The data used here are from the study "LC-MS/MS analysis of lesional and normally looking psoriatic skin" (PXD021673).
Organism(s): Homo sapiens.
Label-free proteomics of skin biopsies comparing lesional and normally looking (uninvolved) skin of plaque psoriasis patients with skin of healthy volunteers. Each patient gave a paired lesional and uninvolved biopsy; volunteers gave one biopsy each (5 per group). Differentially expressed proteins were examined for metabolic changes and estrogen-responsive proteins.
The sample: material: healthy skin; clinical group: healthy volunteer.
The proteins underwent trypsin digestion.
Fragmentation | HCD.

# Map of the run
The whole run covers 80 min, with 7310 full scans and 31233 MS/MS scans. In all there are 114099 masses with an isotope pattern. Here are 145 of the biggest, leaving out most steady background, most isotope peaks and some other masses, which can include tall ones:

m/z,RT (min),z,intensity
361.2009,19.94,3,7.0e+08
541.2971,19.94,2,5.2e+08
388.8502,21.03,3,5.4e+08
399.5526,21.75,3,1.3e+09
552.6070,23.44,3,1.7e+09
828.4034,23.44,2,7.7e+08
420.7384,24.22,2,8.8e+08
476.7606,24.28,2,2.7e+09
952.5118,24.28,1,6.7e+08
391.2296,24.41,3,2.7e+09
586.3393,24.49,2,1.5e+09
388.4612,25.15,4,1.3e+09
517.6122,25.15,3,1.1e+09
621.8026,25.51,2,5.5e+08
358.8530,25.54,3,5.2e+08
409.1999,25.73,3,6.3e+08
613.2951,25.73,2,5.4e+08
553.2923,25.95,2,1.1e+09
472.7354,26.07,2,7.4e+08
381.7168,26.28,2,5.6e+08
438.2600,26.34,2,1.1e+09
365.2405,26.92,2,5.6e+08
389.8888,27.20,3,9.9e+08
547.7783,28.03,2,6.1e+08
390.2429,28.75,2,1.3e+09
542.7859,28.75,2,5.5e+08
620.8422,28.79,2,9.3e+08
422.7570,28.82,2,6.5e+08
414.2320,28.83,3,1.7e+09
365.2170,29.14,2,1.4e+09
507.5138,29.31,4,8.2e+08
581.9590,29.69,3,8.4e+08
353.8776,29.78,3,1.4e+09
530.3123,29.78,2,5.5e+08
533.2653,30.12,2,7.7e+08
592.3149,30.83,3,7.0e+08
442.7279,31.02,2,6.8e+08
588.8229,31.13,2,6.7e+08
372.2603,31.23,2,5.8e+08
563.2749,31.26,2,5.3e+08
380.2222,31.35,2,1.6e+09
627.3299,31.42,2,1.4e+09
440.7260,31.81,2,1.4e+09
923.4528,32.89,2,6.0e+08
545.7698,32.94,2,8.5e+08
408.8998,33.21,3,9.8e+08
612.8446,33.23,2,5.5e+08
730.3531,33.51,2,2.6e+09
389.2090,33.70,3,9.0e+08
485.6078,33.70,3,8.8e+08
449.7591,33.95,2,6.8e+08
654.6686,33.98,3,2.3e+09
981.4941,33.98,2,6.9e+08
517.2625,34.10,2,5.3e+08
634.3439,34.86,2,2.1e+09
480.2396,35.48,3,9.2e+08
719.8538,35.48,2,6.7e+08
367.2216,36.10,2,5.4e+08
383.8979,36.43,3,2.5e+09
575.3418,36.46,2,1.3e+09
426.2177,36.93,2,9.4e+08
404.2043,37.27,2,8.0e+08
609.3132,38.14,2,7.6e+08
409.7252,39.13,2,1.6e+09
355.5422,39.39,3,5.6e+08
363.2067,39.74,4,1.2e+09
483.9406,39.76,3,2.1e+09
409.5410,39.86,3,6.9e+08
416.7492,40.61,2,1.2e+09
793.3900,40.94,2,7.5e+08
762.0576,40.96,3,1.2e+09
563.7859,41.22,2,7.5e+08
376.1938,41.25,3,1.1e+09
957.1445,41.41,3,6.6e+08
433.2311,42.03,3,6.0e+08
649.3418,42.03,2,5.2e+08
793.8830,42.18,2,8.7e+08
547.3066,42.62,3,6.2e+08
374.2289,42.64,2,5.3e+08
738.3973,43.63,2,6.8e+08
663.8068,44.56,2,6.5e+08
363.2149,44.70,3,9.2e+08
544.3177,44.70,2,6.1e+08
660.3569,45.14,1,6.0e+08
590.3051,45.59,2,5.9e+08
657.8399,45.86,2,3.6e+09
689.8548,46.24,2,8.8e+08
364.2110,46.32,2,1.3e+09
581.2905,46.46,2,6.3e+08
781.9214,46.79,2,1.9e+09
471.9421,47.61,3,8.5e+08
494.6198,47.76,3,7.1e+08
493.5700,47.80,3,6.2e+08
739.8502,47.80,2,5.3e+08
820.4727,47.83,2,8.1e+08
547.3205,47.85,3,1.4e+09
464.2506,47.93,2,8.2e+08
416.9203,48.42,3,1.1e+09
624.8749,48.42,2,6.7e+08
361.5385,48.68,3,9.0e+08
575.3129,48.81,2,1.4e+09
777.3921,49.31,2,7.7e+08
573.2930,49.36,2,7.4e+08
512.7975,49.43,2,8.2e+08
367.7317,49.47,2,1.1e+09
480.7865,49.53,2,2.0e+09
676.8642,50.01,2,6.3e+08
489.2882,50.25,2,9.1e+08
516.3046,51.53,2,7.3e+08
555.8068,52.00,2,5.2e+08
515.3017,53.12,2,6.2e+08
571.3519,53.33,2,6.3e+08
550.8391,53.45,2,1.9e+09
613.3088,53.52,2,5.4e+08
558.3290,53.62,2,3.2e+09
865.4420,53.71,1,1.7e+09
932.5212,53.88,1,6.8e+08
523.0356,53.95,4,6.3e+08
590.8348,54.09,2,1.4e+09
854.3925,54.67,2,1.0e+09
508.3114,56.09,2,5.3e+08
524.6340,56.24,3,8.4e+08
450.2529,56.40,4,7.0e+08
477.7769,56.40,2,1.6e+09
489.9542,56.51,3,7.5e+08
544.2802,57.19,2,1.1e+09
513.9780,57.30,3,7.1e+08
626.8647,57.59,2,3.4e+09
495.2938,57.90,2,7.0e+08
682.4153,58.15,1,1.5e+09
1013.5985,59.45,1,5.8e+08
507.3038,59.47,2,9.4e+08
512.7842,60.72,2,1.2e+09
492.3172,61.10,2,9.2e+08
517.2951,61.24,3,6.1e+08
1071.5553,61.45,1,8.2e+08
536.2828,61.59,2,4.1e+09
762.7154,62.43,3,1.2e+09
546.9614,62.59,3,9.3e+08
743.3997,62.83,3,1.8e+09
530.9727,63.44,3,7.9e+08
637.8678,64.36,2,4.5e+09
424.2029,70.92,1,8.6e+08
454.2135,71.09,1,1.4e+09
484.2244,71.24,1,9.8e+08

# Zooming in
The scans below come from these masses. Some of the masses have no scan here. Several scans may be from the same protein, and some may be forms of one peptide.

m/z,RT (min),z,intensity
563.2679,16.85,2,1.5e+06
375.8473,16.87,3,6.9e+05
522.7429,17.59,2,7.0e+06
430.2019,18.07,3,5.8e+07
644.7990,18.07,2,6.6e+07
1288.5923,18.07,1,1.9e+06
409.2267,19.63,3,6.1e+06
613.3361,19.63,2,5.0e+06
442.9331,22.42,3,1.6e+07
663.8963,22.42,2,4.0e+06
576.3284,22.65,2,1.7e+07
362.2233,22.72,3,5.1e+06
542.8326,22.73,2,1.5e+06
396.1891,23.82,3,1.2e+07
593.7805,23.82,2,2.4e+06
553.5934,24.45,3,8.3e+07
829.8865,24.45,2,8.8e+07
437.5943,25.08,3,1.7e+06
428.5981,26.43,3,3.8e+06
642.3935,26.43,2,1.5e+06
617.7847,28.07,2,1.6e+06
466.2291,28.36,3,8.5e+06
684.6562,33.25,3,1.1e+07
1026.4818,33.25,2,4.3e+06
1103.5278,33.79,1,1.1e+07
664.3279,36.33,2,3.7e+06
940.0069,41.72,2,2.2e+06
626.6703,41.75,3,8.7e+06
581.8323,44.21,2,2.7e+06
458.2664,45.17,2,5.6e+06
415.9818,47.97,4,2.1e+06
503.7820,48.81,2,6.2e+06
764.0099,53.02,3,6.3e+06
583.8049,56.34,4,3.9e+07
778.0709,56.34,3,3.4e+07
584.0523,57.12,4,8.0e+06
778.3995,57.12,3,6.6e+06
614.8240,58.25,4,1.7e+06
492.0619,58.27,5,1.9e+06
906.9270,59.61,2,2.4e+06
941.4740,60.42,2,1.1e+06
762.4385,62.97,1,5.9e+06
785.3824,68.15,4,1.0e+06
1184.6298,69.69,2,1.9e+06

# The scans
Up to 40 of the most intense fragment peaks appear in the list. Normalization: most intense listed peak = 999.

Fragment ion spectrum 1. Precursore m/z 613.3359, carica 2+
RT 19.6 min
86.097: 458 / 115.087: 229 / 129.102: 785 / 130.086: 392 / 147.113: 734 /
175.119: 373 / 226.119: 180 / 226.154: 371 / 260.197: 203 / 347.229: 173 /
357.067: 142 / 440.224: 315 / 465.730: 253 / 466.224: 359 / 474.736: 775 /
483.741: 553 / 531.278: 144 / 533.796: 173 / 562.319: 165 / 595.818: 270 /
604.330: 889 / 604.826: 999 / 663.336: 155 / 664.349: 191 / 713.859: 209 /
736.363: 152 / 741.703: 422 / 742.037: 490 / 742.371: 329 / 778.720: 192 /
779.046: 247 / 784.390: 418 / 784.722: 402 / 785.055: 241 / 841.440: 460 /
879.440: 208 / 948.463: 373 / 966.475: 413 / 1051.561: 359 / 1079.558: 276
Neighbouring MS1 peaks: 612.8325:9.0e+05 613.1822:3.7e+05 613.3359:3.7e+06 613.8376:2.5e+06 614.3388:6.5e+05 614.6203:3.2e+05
Matched peaks:
147.113	y1
260.197	y2
347.229	y3
562.319	y6
664.349	b5
879.440	b8
440.224	b8(2+)
966.475	b9
483.741	b9(2+)
1079.558	b10
129.102	y1-H2O
130.086	y1-NH3
948.463	b9-H2O
474.736	b9-H2O(2+)
531.278	b10-H2O(2+)
1051.561	a10
604.330	precursor-H2O(2+)
604.826	precursor-NH3(2+)
86.097	imm(L/I)
Interpretation: QIRHESGASIK [highly likely]
Source protein: Heterogeneous nuclear ribonucleoprotein K (HNRNPK, P61978)

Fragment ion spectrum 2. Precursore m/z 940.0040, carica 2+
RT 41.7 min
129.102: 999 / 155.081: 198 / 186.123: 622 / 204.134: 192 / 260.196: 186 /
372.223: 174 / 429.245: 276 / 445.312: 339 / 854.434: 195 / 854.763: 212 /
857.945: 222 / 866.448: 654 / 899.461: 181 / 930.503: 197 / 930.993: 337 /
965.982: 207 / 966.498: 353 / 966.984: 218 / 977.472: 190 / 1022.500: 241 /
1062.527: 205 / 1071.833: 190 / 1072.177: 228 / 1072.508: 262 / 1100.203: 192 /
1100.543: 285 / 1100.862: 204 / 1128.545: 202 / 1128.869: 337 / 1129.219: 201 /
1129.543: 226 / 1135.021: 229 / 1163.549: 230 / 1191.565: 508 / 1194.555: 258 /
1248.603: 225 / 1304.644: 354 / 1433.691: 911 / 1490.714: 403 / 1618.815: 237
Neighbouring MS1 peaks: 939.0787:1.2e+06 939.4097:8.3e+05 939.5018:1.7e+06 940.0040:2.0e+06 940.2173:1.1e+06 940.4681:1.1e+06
Matched peaks:
260.196	y2
445.312	y4
899.461	b8
1062.527	b9
1191.565	b10
1304.644	b11
1433.691	b12
1490.714	b13
1618.815	b14
866.448	b15(2+)
129.102	y1-H2O
857.945	b15-NH3(2+)
930.503	precursor-H2O(2+)
930.993	precursor-NH3(2+)
Interpretation: VRALEESNYELEGKIK with an M+1 precursor [almost certain]
Source protein: Keratin, type I cytoskeletal 10 (KRT10, P13645) (or a close relative)

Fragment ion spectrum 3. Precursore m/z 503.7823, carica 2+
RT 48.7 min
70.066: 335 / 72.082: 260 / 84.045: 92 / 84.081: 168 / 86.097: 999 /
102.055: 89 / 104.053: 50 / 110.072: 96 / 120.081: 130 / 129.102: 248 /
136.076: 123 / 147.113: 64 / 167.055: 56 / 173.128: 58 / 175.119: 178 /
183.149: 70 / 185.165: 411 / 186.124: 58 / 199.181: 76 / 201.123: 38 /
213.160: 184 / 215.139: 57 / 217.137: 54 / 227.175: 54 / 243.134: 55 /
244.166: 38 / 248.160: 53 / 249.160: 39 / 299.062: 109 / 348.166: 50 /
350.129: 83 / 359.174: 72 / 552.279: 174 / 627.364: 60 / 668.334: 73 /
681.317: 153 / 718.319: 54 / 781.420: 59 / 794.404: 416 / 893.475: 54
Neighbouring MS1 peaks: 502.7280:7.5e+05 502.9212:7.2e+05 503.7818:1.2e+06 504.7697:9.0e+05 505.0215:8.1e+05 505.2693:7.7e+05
Matched peaks:
175.119	y1
552.279	y4
681.317	y5
794.404	y6
893.475	y7
213.160	b2
185.165	a2
215.139	int(IE-CO)
243.134	int(IE)
72.082	imm(V)
84.045	imm(E-H2O)
86.097	imm(L/I)
102.055	imm(E)
136.076	imm(Y)
Interpretation: IVIEYVDR [almost certain]
Source protein: Complement factor I (CFI, P05156)

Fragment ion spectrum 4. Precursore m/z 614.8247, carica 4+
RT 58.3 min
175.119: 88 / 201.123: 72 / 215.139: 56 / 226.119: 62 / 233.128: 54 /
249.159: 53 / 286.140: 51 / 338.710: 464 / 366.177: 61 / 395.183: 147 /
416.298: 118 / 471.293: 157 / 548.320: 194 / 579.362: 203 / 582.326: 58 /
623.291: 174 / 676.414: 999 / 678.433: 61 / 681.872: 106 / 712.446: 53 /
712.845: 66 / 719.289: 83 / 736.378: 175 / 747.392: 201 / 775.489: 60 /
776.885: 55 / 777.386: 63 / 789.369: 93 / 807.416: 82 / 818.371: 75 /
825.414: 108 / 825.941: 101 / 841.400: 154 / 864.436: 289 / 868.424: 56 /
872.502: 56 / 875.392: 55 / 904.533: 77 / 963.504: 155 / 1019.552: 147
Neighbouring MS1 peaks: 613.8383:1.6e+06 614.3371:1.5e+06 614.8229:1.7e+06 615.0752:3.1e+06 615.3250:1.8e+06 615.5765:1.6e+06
Matched peaks:
416.298	y3
579.362	y4
676.414	y5
338.710	y5(2+)
775.489	y6
904.533	y7
1019.552	y8
681.872	y11(2+)
747.392	y12(2+)
395.183	b3
623.291	b5
736.378	b6
807.416	b7
864.436	b8
963.504	b9
776.885	b14(2+)
841.400	b15(2+)
366.177	int(HLD)
777.386	b14(2+) isotope
Interpretation: WAHLDIAGVMTNKDEVPYLRK [almost certain]
Source protein: Cytosol aminopeptidase (LAP3, P28838)

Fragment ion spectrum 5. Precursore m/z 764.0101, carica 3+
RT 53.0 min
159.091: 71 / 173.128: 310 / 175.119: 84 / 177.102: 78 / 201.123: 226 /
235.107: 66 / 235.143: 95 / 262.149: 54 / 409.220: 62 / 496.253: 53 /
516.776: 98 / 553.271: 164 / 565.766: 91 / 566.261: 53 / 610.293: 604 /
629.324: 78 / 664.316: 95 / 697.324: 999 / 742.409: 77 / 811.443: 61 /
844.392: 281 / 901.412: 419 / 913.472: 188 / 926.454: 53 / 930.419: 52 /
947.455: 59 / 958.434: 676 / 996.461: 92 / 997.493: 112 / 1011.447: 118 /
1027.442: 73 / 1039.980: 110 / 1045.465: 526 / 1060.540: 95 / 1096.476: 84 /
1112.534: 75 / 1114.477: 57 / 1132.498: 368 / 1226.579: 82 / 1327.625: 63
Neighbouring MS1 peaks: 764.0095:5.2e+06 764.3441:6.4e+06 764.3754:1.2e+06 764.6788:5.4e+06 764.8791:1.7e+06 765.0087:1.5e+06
Matched peaks:
175.119	y1
262.149	y2
409.220	y3
496.253	y4
553.271	y5
610.293	y6
697.324	y7
844.392	y8
901.412	y9
958.434	y10
1045.465	y11
1132.498	y12
201.123	b2
1011.447	b11
996.461	y22-H3PO4(2+)
1039.980	y23-H3PO4(2+)
629.324	b7-H3PO4
742.409	b8-H3PO4
913.472	b11-H3PO4
1060.540	b12-H3PO4
173.128	a2
235.107	int(FS)
Interpretation: ISSS(+79.97)KGSLGGGFSSGGFSGGSFSR [less likely]; else ISS(+79.97)SKGSLGGGFSSGGFSGGSFSR [less likely]; else ISSSKGS(+79.97)LGGGFSSGGFSGGSFSR [less likely]
Source protein: Keratin, type I cytoskeletal 10 (KRT10, P13645) (or a close relative)

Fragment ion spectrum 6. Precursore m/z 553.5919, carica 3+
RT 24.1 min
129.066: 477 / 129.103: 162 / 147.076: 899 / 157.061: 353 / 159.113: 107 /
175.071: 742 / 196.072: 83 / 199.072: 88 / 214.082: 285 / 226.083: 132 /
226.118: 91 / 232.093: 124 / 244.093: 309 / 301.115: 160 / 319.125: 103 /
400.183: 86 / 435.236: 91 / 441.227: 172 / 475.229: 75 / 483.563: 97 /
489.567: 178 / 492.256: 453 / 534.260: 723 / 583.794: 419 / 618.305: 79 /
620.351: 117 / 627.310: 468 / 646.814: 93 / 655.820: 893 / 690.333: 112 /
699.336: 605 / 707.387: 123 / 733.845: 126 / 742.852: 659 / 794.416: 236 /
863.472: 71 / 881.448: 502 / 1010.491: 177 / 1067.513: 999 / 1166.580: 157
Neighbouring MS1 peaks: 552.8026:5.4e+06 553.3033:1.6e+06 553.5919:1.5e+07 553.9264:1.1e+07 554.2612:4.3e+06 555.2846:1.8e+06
Matched peaks:
435.236	y3
492.256	y4
620.351	y5
707.387	y6
794.416	y7
881.448	y8
441.227	y8(2+)
1010.491	y9
1067.513	y10
534.260	y10(2+)
1166.580	y11
583.794	y11(2+)
627.310	y12(2+)
655.820	y13(2+)
699.336	y14(2+)
742.852	y15(2+)
175.071	b2
475.229	y4-NH3
618.305	y12-H2O(2+)
646.814	y13-H2O(2+)
690.333	y14-H2O(2+)
733.845	y15-H2O(2+)
157.061	b2-H2O
244.093	b3-H2O
147.076	a2
214.082	int(SSG-H2O)
232.093	int(SSG)
319.125	int(SSSG)
Interpretation: SSSSGSVGESSSKGPRY [almost certain]
Source protein: Keratin, type I cytoskeletal 10 (KRT10, P13645) (or a close relative)

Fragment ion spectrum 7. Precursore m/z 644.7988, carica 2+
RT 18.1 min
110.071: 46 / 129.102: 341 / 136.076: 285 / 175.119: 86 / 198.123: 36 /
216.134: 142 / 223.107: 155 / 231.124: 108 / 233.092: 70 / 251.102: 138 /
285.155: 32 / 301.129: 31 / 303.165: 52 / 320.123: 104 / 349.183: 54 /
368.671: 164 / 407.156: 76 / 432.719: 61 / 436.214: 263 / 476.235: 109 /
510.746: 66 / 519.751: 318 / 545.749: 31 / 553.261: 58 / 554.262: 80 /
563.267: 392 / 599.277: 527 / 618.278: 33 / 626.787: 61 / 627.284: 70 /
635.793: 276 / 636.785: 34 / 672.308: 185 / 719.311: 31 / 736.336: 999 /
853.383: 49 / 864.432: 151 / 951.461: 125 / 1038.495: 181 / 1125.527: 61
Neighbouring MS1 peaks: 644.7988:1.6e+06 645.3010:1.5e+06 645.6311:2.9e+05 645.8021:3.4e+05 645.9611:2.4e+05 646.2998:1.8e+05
Matched peaks:
175.119	y1
349.183	y3
436.214	y4
599.277	y5
736.336	y6
368.671	y6(2+)
864.432	y7
432.719	y7(2+)
951.461	y8
476.235	y8(2+)
1038.495	y9
519.751	y9(2+)
1125.527	y10
563.267	y10(2+)
251.102	b2
553.261	b5
853.383	b7
719.311	y6-NH3
510.746	y9-H2O(2+)
554.262	y10-H2O(2+)
233.092	b2-H2O
320.123	b3-H2O
407.156	b4-H2O
672.308	b6-H2O
223.107	a2
635.793	precursor-H2O(2+)
198.123	int(SK-H2O)
216.134	int(SK)
285.155	int(SSK-H2O)
301.129	int(HY)
303.165	int(SSK)
110.071	imm(H)
136.076	imm(Y)
Interpretation: YSSSKHYSSSR [almost certain]
Source protein: Keratin, type I cytoskeletal 10 (KRT10, P13645) (or a close relative)

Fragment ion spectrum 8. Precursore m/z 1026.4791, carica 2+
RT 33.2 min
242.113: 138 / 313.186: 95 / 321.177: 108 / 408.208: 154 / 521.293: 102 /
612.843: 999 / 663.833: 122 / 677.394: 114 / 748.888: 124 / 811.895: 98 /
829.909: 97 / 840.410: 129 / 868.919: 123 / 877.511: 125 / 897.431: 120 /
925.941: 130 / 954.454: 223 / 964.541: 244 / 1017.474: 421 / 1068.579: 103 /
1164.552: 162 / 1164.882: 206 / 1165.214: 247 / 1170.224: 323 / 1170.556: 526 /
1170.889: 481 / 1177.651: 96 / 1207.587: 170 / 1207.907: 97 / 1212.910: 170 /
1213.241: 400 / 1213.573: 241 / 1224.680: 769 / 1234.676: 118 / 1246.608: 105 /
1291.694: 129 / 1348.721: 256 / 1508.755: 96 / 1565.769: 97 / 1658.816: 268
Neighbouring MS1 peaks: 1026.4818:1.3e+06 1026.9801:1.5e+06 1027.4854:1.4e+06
Matched peaks:
321.177	y3
408.208	y4
521.293	y5
677.394	y6
877.511	y8
964.541	y9
1177.651	y12
1234.676	y13
1291.694	y14
1348.721	y15
1508.755	y16
1565.769	y17
811.895	y18(2+)
840.410	y19(2+)
868.919	y20(2+)
897.431	y21(2+)
925.941	y22(2+)
954.454	y23(2+)
1017.474	precursor-H2O(2+)
Interpretation: SGGGGGGGGC(+57.02)GGGGGVSSLRISSSK [almost certain]
Source protein: Keratin, type I cytoskeletal 10 (KRT10, P13645) (or a close relative)

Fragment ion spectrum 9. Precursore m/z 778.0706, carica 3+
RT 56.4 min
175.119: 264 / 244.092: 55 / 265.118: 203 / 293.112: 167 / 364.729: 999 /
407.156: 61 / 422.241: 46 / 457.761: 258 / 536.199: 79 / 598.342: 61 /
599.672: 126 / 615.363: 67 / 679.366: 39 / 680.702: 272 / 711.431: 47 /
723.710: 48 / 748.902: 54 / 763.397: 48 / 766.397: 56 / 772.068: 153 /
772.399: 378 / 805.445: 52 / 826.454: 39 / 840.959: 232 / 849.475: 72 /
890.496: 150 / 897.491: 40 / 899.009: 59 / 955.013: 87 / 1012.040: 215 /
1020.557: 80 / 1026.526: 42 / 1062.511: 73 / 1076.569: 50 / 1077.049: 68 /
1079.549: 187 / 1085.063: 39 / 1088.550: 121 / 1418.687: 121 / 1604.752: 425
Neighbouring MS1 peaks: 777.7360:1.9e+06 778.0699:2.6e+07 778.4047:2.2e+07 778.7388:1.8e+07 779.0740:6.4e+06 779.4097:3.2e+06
Matched peaks:
175.119	y1
615.363	y5
364.729	y6(2+)
422.241	y7(2+)
457.761	y8(2+)
679.366	y12(2+)
849.475	y15(2+)
899.009	y16(2+)
1020.557	y18(2+)
680.702	y18(3+)
1085.063	y19(2+)
293.112	b2
407.156	b3
536.199	b4
1418.687	b12
1604.752	b14
1079.549	b19(2+)
598.342	y5-NH3
711.431	y6-NH3
826.454	y7-NH3
897.491	y8-NH3
1026.526	y9-NH3
748.902	y13-NH3(2+)
805.445	y14-NH3(2+)
840.959	y15-NH3(2+)
890.496	y16-NH3(2+)
955.013	y17-NH3(2+)
1012.040	y18-NH3(2+)
1076.569	y19-NH3(2+)
265.118	a2
772.068	precursor-H2O(3+)
772.399	precursor-NH3(3+)
244.092	int(EN)
Interpretation: YENEVALRQSVEADINGLRR [almost certain]
Source protein: Keratin, type I cytoskeletal 10 (KRT10, P13645) (or a close relative)

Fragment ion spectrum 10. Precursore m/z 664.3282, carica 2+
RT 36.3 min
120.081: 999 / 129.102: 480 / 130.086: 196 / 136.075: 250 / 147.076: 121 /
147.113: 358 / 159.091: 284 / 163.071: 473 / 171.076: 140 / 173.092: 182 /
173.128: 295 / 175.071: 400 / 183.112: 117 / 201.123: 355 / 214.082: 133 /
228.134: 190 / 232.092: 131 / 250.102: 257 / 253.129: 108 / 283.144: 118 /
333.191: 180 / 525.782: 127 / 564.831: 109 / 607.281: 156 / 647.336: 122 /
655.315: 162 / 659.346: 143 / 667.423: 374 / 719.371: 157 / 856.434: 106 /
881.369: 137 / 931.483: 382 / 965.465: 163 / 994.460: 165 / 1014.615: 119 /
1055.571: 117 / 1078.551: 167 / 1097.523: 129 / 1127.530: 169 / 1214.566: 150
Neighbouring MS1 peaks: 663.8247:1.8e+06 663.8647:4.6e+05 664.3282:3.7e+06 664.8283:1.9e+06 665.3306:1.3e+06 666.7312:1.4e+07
Matched peaks:
163.071	y2
250.102	y3
1127.530	y13
1214.566	y14
201.123	b2
647.336	b7
931.483	b11
1078.551	b12
232.092	y3-H2O
183.112	b2-H2O
173.128	a2
655.315	precursor-H2O(2+)
147.076	int(SS-CO)
175.071	int(SS)
228.134	int(LGG)
120.081	imm(F)
Interpretation: ISSSKGSLGGGFSSG [highly likely]
Source protein: Keratin, type I cytoskeletal 10 (KRT10, P13645) (or a close relative)

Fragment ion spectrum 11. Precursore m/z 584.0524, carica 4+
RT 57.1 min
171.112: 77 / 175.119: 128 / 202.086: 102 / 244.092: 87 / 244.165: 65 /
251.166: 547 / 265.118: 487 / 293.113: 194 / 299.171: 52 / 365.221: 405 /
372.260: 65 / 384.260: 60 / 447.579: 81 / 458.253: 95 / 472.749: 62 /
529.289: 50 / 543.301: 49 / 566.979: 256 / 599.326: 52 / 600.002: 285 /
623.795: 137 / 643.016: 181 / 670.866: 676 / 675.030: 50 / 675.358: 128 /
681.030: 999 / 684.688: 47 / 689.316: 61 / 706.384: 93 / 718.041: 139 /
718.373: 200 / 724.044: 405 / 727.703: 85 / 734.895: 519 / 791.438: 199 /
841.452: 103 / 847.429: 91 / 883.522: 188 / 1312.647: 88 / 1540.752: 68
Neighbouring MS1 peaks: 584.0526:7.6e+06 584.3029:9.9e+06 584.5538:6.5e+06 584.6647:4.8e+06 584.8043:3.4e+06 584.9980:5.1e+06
Compared with scan 9, this peptide measures about 0.99 Da heavier. Shared peaks include scan 9's b2 and y1. Moved by the same mass, divided by the ion's charge: that scan's y6(2+) to 365.221, y8(2+) to 458.253, y18(3+) to 681.030.
Matched peaks:
175.119	y1
251.166	y4(2+)
365.221	y6(2+)
458.253	y8(2+)
543.301	y14(3+)
566.979	y15(3+)
600.002	y16(3+)
643.016	y17(3+)
681.030	y18(3+)
724.044	y19(3+)
293.113	b2
599.326	y5-NH3
841.452	y15-NH3(2+)
265.118	a2
171.112	int(VA)
244.092	int(EN)
Interpretation: YENEVALRQSVEADIN(+0.98)GLRR [almost certain]
Source protein: Keratin, type I cytoskeletal 10 (KRT10, P13645) (or a close relative)

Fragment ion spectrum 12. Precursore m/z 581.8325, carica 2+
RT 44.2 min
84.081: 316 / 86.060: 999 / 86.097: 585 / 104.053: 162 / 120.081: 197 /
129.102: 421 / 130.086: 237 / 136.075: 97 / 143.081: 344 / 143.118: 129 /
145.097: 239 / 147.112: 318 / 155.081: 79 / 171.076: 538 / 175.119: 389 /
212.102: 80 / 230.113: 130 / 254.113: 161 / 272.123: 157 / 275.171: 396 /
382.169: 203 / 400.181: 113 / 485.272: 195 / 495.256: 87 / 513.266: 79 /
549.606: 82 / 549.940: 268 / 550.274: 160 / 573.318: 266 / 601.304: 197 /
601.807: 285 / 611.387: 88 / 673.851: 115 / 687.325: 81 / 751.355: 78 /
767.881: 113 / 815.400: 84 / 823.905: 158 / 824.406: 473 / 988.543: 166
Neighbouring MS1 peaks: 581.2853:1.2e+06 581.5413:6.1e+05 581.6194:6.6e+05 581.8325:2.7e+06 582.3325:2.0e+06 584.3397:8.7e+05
Matched peaks:
175.119	y1
611.387	b5
988.543	b8
573.318	precursor-NH3(2+)
86.097	imm(L/I)
136.075	imm(Y)
Interpretation: RIVIEYVDR [highly likely]
Source protein: Complement factor I (CFI, P05156)

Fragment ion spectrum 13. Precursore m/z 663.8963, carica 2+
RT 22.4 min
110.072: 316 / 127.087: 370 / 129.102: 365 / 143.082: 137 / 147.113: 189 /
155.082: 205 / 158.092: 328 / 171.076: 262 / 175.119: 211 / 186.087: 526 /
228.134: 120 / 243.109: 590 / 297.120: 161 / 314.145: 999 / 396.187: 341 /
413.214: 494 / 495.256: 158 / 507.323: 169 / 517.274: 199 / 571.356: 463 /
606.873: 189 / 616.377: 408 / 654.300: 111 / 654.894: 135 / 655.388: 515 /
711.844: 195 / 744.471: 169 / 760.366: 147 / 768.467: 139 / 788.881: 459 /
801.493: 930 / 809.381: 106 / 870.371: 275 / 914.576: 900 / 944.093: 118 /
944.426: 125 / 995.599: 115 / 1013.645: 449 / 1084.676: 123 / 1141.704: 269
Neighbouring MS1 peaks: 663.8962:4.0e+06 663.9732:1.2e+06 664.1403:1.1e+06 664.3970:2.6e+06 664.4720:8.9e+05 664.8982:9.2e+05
Matched peaks:
147.113	y1
616.377	y6
744.471	y7
801.493	y8
914.576	y9
1013.645	y10
507.323	y10(2+)
1084.676	y11
1141.704	y12
571.356	y12(2+)
606.873	y13(2+)
186.087	b2
243.109	b3
314.145	b4
413.214	b5
129.102	y1-H2O
297.120	b4-NH3
396.187	b5-NH3
158.092	a2
654.894	precursor-H2O(2+)
655.388	precursor-NH3(2+)
228.134	int(NI)
Interpretation: NAGAVIGKGGKNIK [almost certain]
Source protein: Heterogeneous nuclear ribonucleoprotein K (HNRNPK, P61978)

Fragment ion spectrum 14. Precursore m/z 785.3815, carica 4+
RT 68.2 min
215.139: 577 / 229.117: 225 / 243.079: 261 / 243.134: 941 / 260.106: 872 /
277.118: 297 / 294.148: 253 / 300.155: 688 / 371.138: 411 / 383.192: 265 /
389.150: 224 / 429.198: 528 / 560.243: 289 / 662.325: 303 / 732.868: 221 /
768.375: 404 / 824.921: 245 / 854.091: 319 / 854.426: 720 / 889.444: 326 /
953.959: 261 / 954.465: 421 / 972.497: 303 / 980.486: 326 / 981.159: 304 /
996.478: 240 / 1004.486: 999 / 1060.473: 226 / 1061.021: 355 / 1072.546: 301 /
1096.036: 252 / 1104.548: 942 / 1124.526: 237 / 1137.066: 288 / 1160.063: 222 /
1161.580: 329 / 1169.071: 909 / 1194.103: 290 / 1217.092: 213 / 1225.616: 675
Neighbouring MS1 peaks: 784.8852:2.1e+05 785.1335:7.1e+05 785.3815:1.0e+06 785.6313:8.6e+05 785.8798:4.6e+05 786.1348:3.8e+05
Matched peaks:
294.148	y2
1060.473	y8
732.868	y11(2+)
768.375	y12(2+)
824.921	y13(2+)
889.444	y14(2+)
953.959	y15(2+)
1004.486	y16(2+)
1061.021	y17(2+)
1104.548	y18(2+)
1169.071	y19(2+)
1225.616	y20(2+)
300.155	b3
429.198	b4
560.243	b5
277.118	y2-NH3
996.478	y8-CH4SO
1072.546	y18-CH4SO(2+)
1096.036	y18-NH3(2+)
1137.066	y19-CH4SO(2+)
1160.063	y19-H2O(2+)
1217.092	y20-NH3(2+)
215.139	int(LT)
229.117	int(DL)
243.134	int(LE)
260.106	int(MQ)
371.138	int(EMQ-H2O)
389.150	int(EMQ)
954.465	y15(2+) isotope
Interpretation: ADLEMQIESLTEELAYLKKNHEEEM(+15.99)K with an M+1 precursor [almost certain]
Source protein: Keratin, type I cytoskeletal 10 (KRT10, P13645) (or a close relative)

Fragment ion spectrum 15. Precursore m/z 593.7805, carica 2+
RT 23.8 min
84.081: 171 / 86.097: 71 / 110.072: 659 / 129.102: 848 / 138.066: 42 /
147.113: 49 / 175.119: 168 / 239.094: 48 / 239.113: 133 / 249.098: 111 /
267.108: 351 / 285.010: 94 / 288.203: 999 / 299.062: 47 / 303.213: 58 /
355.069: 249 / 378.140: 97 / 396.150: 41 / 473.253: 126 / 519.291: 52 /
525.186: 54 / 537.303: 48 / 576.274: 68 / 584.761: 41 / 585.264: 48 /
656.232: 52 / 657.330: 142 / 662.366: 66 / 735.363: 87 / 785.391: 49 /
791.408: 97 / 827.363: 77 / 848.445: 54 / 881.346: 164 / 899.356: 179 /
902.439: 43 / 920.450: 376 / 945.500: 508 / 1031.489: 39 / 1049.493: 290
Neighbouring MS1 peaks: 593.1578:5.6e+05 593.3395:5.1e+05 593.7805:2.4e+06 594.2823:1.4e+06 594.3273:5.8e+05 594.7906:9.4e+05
Matched peaks:
175.119	y1
288.203	y2
662.366	y5
791.408	y6
920.450	y7
1049.493	y8
267.108	b2
396.150	b3
656.232	b5
899.356	b7
902.439	y7-H2O
1031.489	y8-H2O
249.098	b2-H2O
378.140	b3-H2O
881.346	b7-H2O
239.113	a2
585.264	precursor-NH3(2+)
84.081	imm(K-NH3)
86.097	imm(L/I)
110.072	imm(H)
Interpretation: HEEEMKDLR [almost certain]
Source protein: Keratin, type I cytoskeletal 10 (KRT10, P13645) (or a close relative)

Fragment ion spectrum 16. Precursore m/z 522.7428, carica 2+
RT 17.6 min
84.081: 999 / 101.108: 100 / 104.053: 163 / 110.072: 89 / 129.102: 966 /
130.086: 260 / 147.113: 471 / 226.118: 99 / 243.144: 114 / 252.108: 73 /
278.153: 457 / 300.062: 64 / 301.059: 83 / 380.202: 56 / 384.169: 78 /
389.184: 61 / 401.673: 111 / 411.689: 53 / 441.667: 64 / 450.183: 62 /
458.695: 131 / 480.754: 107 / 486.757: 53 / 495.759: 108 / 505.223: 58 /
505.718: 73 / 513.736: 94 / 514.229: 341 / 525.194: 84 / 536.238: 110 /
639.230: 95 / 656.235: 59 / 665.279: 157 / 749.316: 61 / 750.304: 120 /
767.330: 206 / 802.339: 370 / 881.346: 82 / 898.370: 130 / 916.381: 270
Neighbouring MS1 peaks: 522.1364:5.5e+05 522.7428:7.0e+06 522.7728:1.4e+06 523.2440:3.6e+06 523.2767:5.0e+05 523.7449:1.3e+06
Matched peaks:
147.113	y1
278.153	y2
536.238	y4
665.279	y5
802.339	y6
401.673	y6(2+)
916.381	y7
458.695	y7(2+)
243.144	b2
380.202	b3
767.330	b6
384.169	b6(2+)
898.370	b7
129.102	y1-H2O
130.086	y1-NH3
389.184	y3-H2O
450.183	y7-NH3(2+)
226.118	b2-NH3
749.316	b6-H2O
750.304	b6-NH3
881.346	b7-NH3
101.108	a1
513.736	precursor-H2O(2+)
514.229	precursor-NH3(2+)
252.108	int(NH)
525.194	int(HEEE)
84.081	imm(K-NH3)
104.053	imm(M)
110.072	imm(H)
Interpretation: KNHEEEMK [almost certain]
Source protein: Keratin, type I cytoskeletal 10 (KRT10, P13645) (or a close relative)

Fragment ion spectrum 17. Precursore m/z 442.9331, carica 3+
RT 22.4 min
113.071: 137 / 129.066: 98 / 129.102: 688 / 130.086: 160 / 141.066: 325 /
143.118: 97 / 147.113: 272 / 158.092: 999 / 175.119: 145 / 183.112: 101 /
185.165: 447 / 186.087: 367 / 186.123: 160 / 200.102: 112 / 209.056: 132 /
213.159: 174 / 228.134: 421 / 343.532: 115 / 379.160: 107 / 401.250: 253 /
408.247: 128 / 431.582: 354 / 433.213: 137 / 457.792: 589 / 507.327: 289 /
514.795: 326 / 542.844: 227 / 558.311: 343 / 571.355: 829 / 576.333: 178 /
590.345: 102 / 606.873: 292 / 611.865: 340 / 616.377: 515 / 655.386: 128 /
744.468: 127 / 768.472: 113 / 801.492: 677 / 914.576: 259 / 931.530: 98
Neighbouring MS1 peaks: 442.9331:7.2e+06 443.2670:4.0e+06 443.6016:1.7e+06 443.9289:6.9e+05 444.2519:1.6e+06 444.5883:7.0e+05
Same neutral mass as scan 13, at another charge and at about the same time. Recurring here: that scan's y1, y6, y7, y8, y9, y10(2+), y12(2+) and y13(2+).
Matched peaks:
147.113	y1
616.377	y6
744.468	y7
801.492	y8
401.250	y8(2+)
914.576	y9
457.792	y9(2+)
507.327	y10(2+)
542.844	y11(2+)
571.355	y12(2+)
606.873	y13(2+)
186.087	b2
129.102	y1-H2O
130.086	y1-NH3
158.092	a2
129.066	int(AG)
185.165	int(VI-CO)
186.123	int(GK)
200.102	int(AGA)
213.159	int(VI)
228.134	int(NI)
Interpretation: NAGAVIGKGGKNIK [almost certain]
Source protein: Heterogeneous nuclear ribonucleoprotein K (HNRNPK, P61978)

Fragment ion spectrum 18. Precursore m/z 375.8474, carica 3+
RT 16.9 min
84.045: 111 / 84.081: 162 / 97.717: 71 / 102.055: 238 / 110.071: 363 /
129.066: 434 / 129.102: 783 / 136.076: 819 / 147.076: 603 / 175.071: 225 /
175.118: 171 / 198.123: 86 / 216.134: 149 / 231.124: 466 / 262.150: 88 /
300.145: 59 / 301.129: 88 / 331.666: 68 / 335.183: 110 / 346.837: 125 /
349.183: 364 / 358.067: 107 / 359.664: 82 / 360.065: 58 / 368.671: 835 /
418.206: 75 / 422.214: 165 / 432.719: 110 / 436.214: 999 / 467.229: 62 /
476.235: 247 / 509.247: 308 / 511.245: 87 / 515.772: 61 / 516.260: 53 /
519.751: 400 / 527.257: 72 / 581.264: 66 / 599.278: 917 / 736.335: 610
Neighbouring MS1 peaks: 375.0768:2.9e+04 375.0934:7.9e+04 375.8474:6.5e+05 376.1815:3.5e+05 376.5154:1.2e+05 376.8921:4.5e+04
Against scan 7, this peptide measures about 163.06 Da lighter. Recurring here: scan 7's y3, y4, y5, y6, y6(2+), y7(2+), y8(2+) and y9(2+).
Matched peaks:
175.118	y1
262.150	y2
349.183	y3
436.214	y4
599.278	y5
300.145	y5(2+)
736.335	y6
368.671	y6(2+)
432.719	y7(2+)
476.235	y8(2+)
519.751	y9(2+)
346.837	y9(3+)
175.071	b2
527.257	b5
418.206	y4-H2O
581.264	y5-H2O
359.664	y6-H2O(2+)
467.229	y8-H2O(2+)
509.247	b5-H2O
147.076	a2
198.123	int(SK-H2O)
216.134	int(SK)
301.129	int(HY)
84.081	imm(K-NH3)
110.071	imm(H)
136.076	imm(Y)
Interpretation: SSSKHYSSSR [almost certain]
Source protein: Keratin, type I cytoskeletal 10 (KRT10, P13645) (or a close relative)

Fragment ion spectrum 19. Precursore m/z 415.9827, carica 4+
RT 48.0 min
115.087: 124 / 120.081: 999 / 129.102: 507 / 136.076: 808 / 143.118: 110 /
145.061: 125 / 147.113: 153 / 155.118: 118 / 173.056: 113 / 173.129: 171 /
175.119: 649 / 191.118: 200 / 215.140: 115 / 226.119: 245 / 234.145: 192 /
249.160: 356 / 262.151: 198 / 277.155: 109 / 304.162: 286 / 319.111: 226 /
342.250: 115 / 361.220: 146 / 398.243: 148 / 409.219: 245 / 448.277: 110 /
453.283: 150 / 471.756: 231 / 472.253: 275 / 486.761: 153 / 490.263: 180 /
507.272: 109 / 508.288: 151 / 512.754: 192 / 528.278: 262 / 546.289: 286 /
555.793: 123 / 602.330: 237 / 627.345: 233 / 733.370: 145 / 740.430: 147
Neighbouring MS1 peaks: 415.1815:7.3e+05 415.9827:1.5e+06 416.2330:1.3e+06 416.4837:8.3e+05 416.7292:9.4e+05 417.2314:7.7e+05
Matched peaks:
175.119	y1
304.162	y2
546.289	y4
277.155	b2
528.278	y4-H2O
627.345	y10-H2O(2+)
740.430	y12-H2O(2+)
249.160	a2
136.076	imm(Y)
Interpretation: YIIHKYPSLELER [more likely than not]
Source protein: Heterochromatin protein 1-binding protein 3 (HP1BP3, Q5SSJ5), if the peptide is right

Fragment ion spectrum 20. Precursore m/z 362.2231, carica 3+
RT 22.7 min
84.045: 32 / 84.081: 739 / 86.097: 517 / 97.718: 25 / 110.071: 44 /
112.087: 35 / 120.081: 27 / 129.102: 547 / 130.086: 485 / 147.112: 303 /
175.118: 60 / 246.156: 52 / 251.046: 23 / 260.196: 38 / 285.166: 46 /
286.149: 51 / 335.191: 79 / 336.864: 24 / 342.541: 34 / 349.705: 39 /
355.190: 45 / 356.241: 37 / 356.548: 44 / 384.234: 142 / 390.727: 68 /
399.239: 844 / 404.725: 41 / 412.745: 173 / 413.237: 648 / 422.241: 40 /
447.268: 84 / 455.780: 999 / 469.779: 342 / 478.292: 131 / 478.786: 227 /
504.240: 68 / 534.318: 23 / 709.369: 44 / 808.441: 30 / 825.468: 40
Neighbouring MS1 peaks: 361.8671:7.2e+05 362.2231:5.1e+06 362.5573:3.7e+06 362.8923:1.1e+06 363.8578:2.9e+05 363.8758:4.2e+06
Matched peaks:
147.112	y1
260.196	y2
286.149	b2
335.191	b5(2+)
825.468	b7
413.237	b7(2+)
469.779	b8(2+)
129.102	y1-H2O
130.086	y1-NH3
455.780	y8-H2O(2+)
709.369	b6-NH3
355.190	b6-NH3(2+)
808.441	b7-NH3
404.725	b7-NH3(2+)
356.548	precursor-NH3(3+)
384.234	int(LNR)
84.045	imm(E-H2O)
84.081	imm(K-NH3)
86.097	imm(L/I)
112.087	imm(R-NH3)
Interpretation: RELNRGVIK [almost certain]
Source protein: Heterochromatin protein 1-binding protein 3 (HP1BP3, Q5SSJ5)

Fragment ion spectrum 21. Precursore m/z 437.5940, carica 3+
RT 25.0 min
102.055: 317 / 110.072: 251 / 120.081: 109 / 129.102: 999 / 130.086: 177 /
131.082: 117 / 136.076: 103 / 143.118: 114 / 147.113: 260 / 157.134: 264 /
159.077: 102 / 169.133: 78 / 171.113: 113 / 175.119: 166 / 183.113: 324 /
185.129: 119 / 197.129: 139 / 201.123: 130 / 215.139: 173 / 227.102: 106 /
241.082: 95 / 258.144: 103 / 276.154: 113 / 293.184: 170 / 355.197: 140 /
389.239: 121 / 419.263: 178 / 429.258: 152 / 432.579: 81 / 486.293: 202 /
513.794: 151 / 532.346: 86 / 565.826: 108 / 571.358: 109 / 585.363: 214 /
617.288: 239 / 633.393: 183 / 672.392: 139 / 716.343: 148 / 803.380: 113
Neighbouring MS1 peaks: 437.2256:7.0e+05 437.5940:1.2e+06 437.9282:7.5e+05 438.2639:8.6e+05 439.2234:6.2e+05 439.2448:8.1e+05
Matched peaks:
147.113	y1
276.154	y2
389.239	y3
585.363	y5
293.184	y5(2+)
672.392	y6
513.794	y9(2+)
129.102	y1-H2O
130.086	y1-NH3
258.144	y2-H2O
183.113	b4-NH3(2+)
355.197	b7-NH3(2+)
102.055	imm(E)
Interpretation: KGVPEKSPVLEK [almost certain]
Source protein: Ladinin-1 (LAD1, O00515)

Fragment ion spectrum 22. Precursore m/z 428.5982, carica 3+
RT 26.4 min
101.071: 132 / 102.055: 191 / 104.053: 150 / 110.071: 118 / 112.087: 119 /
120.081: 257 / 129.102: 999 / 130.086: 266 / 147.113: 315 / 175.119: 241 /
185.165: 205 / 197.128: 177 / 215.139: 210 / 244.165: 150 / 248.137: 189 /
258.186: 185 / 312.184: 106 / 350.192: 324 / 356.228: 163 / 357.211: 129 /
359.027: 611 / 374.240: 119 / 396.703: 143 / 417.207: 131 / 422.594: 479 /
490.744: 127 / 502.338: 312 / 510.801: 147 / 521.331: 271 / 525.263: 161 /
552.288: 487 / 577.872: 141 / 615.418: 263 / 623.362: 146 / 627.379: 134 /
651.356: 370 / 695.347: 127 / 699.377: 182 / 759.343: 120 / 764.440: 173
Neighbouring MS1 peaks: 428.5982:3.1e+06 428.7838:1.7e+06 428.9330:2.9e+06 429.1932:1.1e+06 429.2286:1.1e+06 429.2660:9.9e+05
Matched peaks:
147.113	y1
374.240	y3
502.338	y4
615.418	y5
521.331	y9(2+)
577.872	y10(2+)
129.102	y1-H2O
130.086	y1-NH3
356.228	y3-H2O
357.211	y3-NH3
248.137	b4-H2O(2+)
552.288	b5-H2O
651.356	b6-H2O
764.440	b7-H2O
510.801	b9-H2O(2+)
102.055	a1
215.139	a2
422.594	precursor-H2O(3+)
101.071	imm(Q)
112.087	imm(R-NH3)
Interpretation: ELNRGVIKQVK [almost certain]
Source protein: Heterochromatin protein 1-binding protein 3 (HP1BP3, Q5SSJ5)

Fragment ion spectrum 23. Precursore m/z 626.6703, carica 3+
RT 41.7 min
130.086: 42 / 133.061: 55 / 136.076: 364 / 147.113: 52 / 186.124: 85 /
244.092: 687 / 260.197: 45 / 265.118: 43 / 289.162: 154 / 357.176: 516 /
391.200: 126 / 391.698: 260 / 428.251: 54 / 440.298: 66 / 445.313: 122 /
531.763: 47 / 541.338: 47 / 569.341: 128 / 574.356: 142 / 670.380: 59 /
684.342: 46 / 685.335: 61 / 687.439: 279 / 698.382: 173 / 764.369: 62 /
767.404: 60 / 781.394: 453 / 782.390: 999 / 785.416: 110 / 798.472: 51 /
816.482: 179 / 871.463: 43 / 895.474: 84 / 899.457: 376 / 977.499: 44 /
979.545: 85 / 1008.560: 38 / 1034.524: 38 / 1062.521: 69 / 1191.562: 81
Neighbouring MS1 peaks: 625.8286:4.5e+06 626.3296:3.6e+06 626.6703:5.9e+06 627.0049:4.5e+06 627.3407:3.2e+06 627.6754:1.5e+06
Matched peaks:
147.113	y1
260.197	y2
445.313	y4
574.356	y5
687.439	y6
816.482	y7
979.545	y8
440.298	b4
569.341	b5
698.382	b6
785.416	b7
899.457	b8
1062.521	b9
531.763	b9(2+)
1191.562	b10
130.086	y1-NH3
798.472	y7-H2O
767.404	b7-H2O
871.463	a8
1034.524	a9
428.251	int(LEGK)
136.076	imm(Y)
Interpretation: VRALEESNYELEGKIK [almost certain]
Source protein: Keratin, type I cytoskeletal 10 (KRT10, P13645) (or a close relative)

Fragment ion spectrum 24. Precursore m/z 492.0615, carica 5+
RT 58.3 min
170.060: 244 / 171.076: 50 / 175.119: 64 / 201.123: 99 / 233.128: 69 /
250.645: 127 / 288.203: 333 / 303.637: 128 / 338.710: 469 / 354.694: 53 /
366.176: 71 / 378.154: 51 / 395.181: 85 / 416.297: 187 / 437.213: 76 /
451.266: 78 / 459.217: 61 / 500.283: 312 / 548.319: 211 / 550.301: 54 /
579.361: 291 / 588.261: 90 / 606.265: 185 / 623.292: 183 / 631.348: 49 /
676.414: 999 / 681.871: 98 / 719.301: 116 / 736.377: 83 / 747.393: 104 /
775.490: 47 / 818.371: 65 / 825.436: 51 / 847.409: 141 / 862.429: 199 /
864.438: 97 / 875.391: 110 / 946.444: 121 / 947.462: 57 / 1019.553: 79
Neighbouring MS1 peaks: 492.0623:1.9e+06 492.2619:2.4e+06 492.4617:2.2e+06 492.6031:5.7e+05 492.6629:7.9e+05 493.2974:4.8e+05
Same neutral mass as scan 4, at another charge and at about the same time. Recurring here: that scan's b8, y3, y4, y5, y5(2+), y8, y11(2+) and y12(2+).
Matched peaks:
416.297	y3
579.361	y4
676.414	y5
338.710	y5(2+)
1019.553	y8
631.348	y10(2+)
681.871	y11(2+)
747.393	y12(2+)
825.436	y14(2+)
395.181	b3
623.292	b5
736.377	b6
864.438	b8
366.176	int(HLD)
437.213	int(AHLD)
459.217	int(TNKD)
Interpretation: WAHLDIAGVMTNKDEVPYLRK [almost certain]
Source protein: Cytosol aminopeptidase (LAP3, P28838)

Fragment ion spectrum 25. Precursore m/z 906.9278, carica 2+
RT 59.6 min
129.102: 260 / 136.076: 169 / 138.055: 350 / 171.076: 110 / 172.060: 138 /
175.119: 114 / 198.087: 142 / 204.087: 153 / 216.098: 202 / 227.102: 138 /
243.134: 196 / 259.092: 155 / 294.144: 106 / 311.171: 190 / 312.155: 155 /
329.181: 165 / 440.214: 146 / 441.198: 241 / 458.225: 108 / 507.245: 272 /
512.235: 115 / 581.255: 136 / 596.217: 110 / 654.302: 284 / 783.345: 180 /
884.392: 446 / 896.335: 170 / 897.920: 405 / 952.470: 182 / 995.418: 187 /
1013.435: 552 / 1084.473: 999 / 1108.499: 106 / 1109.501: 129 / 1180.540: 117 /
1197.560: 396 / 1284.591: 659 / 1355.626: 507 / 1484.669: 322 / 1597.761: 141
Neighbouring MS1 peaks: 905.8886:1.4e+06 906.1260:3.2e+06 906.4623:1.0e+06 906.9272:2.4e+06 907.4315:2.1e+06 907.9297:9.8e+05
Matched peaks:
654.302	y5
783.345	y6
884.392	y7
1013.435	y8
1084.473	y9
1197.560	y10
1284.591	y11
1355.626	y12
1484.669	y13
1597.761	y14
216.098	b2
329.181	b3
458.225	b4
995.418	y8-H2O
1180.540	y10-NH3
198.087	b2-H2O
311.171	b3-H2O
312.155	b3-NH3
440.214	b4-H2O
441.198	b4-NH3
512.235	b5-NH3
897.920	precursor-H2O(2+)
243.134	int(LE)
136.076	imm(Y)
Interpretation: QSLEASLAETEGRYC(+57.02)V [almost certain]
Source protein: Keratin, type I cytoskeletal 10 (KRT10, P13645) (or a close relative)

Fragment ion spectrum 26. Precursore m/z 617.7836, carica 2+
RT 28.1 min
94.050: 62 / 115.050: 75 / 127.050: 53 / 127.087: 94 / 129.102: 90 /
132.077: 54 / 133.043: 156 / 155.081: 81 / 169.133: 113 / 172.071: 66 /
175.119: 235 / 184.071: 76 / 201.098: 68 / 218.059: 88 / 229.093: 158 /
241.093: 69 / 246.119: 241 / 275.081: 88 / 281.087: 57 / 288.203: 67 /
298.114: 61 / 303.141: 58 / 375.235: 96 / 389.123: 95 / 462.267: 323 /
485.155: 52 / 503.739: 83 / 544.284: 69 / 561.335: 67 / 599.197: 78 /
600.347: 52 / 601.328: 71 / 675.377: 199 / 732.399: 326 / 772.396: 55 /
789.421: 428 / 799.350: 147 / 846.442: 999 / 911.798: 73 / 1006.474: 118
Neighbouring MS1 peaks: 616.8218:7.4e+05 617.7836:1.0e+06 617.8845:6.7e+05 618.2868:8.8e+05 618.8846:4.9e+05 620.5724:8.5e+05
Matched peaks:
175.119	y1
288.203	y2
375.235	y3
462.267	y4
561.335	y5
675.377	y7
732.399	y8
789.421	y9
846.442	y10
1006.474	y11
503.739	y11(2+)
115.050	b2
172.071	b3
229.093	b4
389.123	b5
600.347	y6-H2O
601.328	y6-NH3
772.396	y9-NH3
485.155	b7-H2O
599.197	b9-H2O
201.098	a4
218.059	int(GC(+57.02))
275.081	int(GGC(+57.02))
133.043	imm(C(cam))
Interpretation: GGGGC(+57.02)GGGGGVSSLR [almost certain]
Source protein: Keratin, type I cytoskeletal 10 (KRT10, P13645) (or a close relative)

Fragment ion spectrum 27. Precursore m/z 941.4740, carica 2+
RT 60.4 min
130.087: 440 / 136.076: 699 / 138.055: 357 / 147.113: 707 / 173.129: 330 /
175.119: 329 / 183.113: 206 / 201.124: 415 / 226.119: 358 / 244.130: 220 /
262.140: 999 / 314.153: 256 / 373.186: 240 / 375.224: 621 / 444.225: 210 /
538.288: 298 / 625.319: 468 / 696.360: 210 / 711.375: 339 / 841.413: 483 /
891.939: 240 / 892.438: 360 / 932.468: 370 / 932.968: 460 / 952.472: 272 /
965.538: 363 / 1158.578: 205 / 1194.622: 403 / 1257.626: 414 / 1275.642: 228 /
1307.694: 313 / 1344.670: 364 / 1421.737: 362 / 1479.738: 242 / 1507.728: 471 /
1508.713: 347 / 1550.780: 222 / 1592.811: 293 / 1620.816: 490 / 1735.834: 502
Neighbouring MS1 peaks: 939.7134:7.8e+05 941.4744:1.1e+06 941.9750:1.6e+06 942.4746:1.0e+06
Matched peaks:
147.113	y1
262.140	y2
375.224	y3
538.288	y4
625.319	y5
696.360	y6
965.538	y8
1194.622	y10
1307.694	y11
1421.737	y12
711.375	y12(2+)
1550.780	y13
841.413	y14(2+)
891.939	y15(2+)
201.124	b2
1257.626	b11
1344.670	b12
1507.728	b13
1620.816	b14
1735.834	b15
130.087	y1-NH3
244.130	y2-H2O
183.113	b2-H2O
314.153	b3-H2O
173.129	a2
1592.811	a14
932.468	precursor-H2O(2+)
932.968	precursor-NH3(2+)
136.076	imm(Y)
892.438	y15(2+) isotope
Interpretation: VTMQ(+0.98)NLNDRLASYLDK [almost certain]
Source protein: Keratin, type I cytoskeletal 10 (KRT10, P13645) (or a close relative)

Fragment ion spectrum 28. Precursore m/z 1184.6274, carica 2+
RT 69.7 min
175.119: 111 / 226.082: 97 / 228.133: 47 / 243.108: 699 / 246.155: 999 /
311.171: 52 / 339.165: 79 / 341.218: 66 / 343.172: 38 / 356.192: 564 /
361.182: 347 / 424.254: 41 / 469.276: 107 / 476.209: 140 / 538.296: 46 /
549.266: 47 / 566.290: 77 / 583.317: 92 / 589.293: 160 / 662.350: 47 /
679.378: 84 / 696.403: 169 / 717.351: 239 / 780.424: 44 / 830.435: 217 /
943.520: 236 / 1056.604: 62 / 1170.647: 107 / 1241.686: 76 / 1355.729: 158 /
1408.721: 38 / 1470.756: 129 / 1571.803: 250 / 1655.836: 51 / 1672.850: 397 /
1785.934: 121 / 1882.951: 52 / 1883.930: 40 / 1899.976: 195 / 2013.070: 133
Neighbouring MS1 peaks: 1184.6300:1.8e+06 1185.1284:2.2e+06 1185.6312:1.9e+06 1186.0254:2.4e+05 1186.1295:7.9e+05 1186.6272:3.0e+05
Matched peaks:
175.119	y1
246.155	y2
361.182	y3
476.209	y4
589.293	y5
717.351	y6
830.435	y7
943.520	y8
1056.604	y9
1170.647	y10
1241.686	y11
1355.729	y12
1470.756	y13
1571.803	y14
1672.850	y15
1785.934	y16
1899.976	y17
2013.070	y18
243.108	b2
356.192	b3
469.276	b4
583.317	b5
696.403	b6
343.172	y3-H2O
1655.836	y15-NH3
1882.951	y17-NH3
226.082	b2-NH3
339.165	b3-NH3
566.290	b5-NH3
679.378	b6-NH3
780.424	b7-NH3
228.133	int(LN)
341.218	int(ILN)
Interpretation: NQILNLTTDNANILLQIDN(+0.98)AR [almost certain]
Source protein: Keratin, type I cytoskeletal 10 (KRT10, P13645) (or a close relative)

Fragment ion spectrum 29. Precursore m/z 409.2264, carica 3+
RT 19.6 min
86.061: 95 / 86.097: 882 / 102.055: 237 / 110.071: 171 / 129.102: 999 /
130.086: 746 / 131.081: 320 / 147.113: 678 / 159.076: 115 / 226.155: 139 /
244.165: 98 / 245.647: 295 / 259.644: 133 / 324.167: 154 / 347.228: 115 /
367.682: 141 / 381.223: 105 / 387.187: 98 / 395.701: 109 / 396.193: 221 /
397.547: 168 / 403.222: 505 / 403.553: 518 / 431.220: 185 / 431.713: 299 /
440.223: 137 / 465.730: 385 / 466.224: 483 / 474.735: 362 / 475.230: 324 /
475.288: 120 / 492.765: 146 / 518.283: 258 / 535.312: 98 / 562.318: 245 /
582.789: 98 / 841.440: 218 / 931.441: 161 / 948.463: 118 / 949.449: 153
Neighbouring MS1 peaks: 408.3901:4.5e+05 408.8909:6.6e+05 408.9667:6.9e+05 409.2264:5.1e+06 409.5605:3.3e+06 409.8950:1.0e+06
The same neutral mass as scan 1, in a different charge state and at about the same time. Recurring here: scan 1's b8(2+), y1, y3 and y6.
Matched peaks:
147.113	y1
347.228	y3
475.288	y5
562.318	y6
492.765	y9(2+)
535.312	b4
440.223	b8(2+)
129.102	y1-H2O
130.086	y1-NH3
381.223	b3-NH3
518.283	b4-NH3
259.644	b4-NH3(2+)
324.167	b5-NH3(2+)
367.682	b6-NH3(2+)
395.701	b7-H2O(2+)
396.193	b7-NH3(2+)
431.220	b8-H2O(2+)
431.713	b8-NH3(2+)
948.463	b9-H2O
949.449	b9-NH3
474.735	b9-H2O(2+)
475.230	b9-NH3(2+)
403.222	precursor-H2O(3+)
403.553	precursor-NH3(3+)
131.081	int(AS-CO)
159.076	int(AS)
86.097	imm(L/I)
102.055	imm(E)
110.071	imm(H)
Interpretation: QIRHESGASIK [almost certain]
Source protein: Heterogeneous nuclear ribonucleoprotein K (HNRNPK, P61978)

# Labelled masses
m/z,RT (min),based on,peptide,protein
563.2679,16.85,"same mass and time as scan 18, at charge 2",SSSKHYSSSR,KRT10 (or a close relative)
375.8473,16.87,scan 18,SSSKHYSSSR,KRT10 (or a close relative)
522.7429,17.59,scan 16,KNHEEEMK,KRT10 (or a close relative)
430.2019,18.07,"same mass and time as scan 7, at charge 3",YSSSKHYSSSR,KRT10 (or a close relative)
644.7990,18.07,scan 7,YSSSKHYSSSR,KRT10 (or a close relative)
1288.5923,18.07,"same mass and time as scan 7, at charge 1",YSSSKHYSSSR,KRT10 (or a close relative)
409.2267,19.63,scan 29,QIRHESGASIK,HNRNPK
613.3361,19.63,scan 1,QIRHESGASIK,HNRNPK
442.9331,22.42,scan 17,NAGAVIGKGGKNIK,HNRNPK
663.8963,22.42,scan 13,NAGAVIGKGGKNIK,HNRNPK
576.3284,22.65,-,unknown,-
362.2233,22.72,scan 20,RELNRGVIK,HP1BP3
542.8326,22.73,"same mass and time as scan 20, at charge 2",RELNRGVIK,HP1BP3
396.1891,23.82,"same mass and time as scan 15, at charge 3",HEEEMKDLR,KRT10 (or a close relative)
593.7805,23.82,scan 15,HEEEMKDLR,KRT10 (or a close relative)
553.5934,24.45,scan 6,SSSSGSVGESSSKGPRY,KRT10 (or a close relative)
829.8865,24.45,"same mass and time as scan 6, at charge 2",SSSSGSVGESSSKGPRY,KRT10 (or a close relative)
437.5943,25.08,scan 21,KGVPEKSPVLEK,LAD1
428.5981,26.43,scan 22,ELNRGVIKQVK,HP1BP3
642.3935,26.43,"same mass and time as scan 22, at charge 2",ELNRGVIKQVK,HP1BP3
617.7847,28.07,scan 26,GGGGC(+57.02)GGGGGVSSLR,KRT10 (or a close relative)
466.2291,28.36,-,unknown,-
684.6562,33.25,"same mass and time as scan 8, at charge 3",SGGGGGGGGC(+57.02)GGGGGVSSLRISSSK,KRT10 (or a close relative)
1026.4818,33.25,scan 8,SGGGGGGGGC(+57.02)GGGGGVSSLRISSSK,KRT10 (or a close relative)
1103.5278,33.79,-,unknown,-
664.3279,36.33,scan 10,ISSSKGSLGGGFSSG,KRT10 (or a close relative)
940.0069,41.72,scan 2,VRALEESNYELEGKIK with an M+1 precursor,KRT10 (or a close relative)
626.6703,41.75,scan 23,VRALEESNYELEGKIK,KRT10 (or a close relative)
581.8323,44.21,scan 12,RIVIEYVDR,CFI
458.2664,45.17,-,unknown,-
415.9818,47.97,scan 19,YIIHKYPSLELER (uncertain),"HP1BP3, if the peptide is right"
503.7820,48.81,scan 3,IVIEYVDR,CFI
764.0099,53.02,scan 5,ISSS(+79.97)KGSLGGGFSSGGFSGGSFSR (site uncertain),KRT10 (or a close relative)
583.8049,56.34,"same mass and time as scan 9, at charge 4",YENEVALRQSVEADINGLRR,KRT10 (or a close relative)
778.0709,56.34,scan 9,YENEVALRQSVEADINGLRR,KRT10 (or a close relative)
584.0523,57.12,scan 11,YENEVALRQSVEADIN(+0.98)GLRR,KRT10 (or a close relative)
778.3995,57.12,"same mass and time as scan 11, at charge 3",YENEVALRQSVEADIN(+0.98)GLRR,KRT10 (or a close relative)
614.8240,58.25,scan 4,WAHLDIAGVMTNKDEVPYLRK,LAP3
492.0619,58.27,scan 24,WAHLDIAGVMTNKDEVPYLRK,LAP3
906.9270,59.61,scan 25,QSLEASLAETEGRYC(+57.02)V,KRT10 (or a close relative)
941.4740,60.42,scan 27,VTMQ(+0.98)NLNDRLASYLDK,KRT10 (or a close relative)
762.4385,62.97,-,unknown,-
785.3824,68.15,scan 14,ADLEMQIESLTEELAYLKKNHEEEM(+15.99)K with an M+1 precursor,KRT10 (or a close relative)
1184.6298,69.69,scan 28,NQILNLTTDNANILLQIDN(+0.98)AR,KRT10 (or a close relative)

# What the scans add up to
- Scans 1, 13, 17 and 29: 2 peptides of Heterogeneous nuclear ribonucleoprotein K (HNRNPK, P61978). These scans cover residues 53-66 and 412-422 of its 463 residues.
- Scans 2, 5, 6, 7, 8, 9, 10, 11, 14, 15, 16, 18, 23, 25, 26, 27 and 28: 15 peptides of Keratin, type I cytoskeletal 10 (KRT10, P13645). These scans cover residues 5-59, 148-179, 208-228, 238-257, 267-295, 387-402 and 568-584 of its 584 residues. 2 of the peptides could also come from a close relative.
- Scans 3 and 12: 2 peptides of Complement factor I (CFI, P05156). These scans cover residues 406-414 of its 583 residues.
- Scans 20 and 22: 2 peptides of Heterochromatin protein 1-binding protein 3 (HP1BP3, Q5SSJ5). These scans cover residues 209-220 of its 553 residues. Scan 19 may belong here too.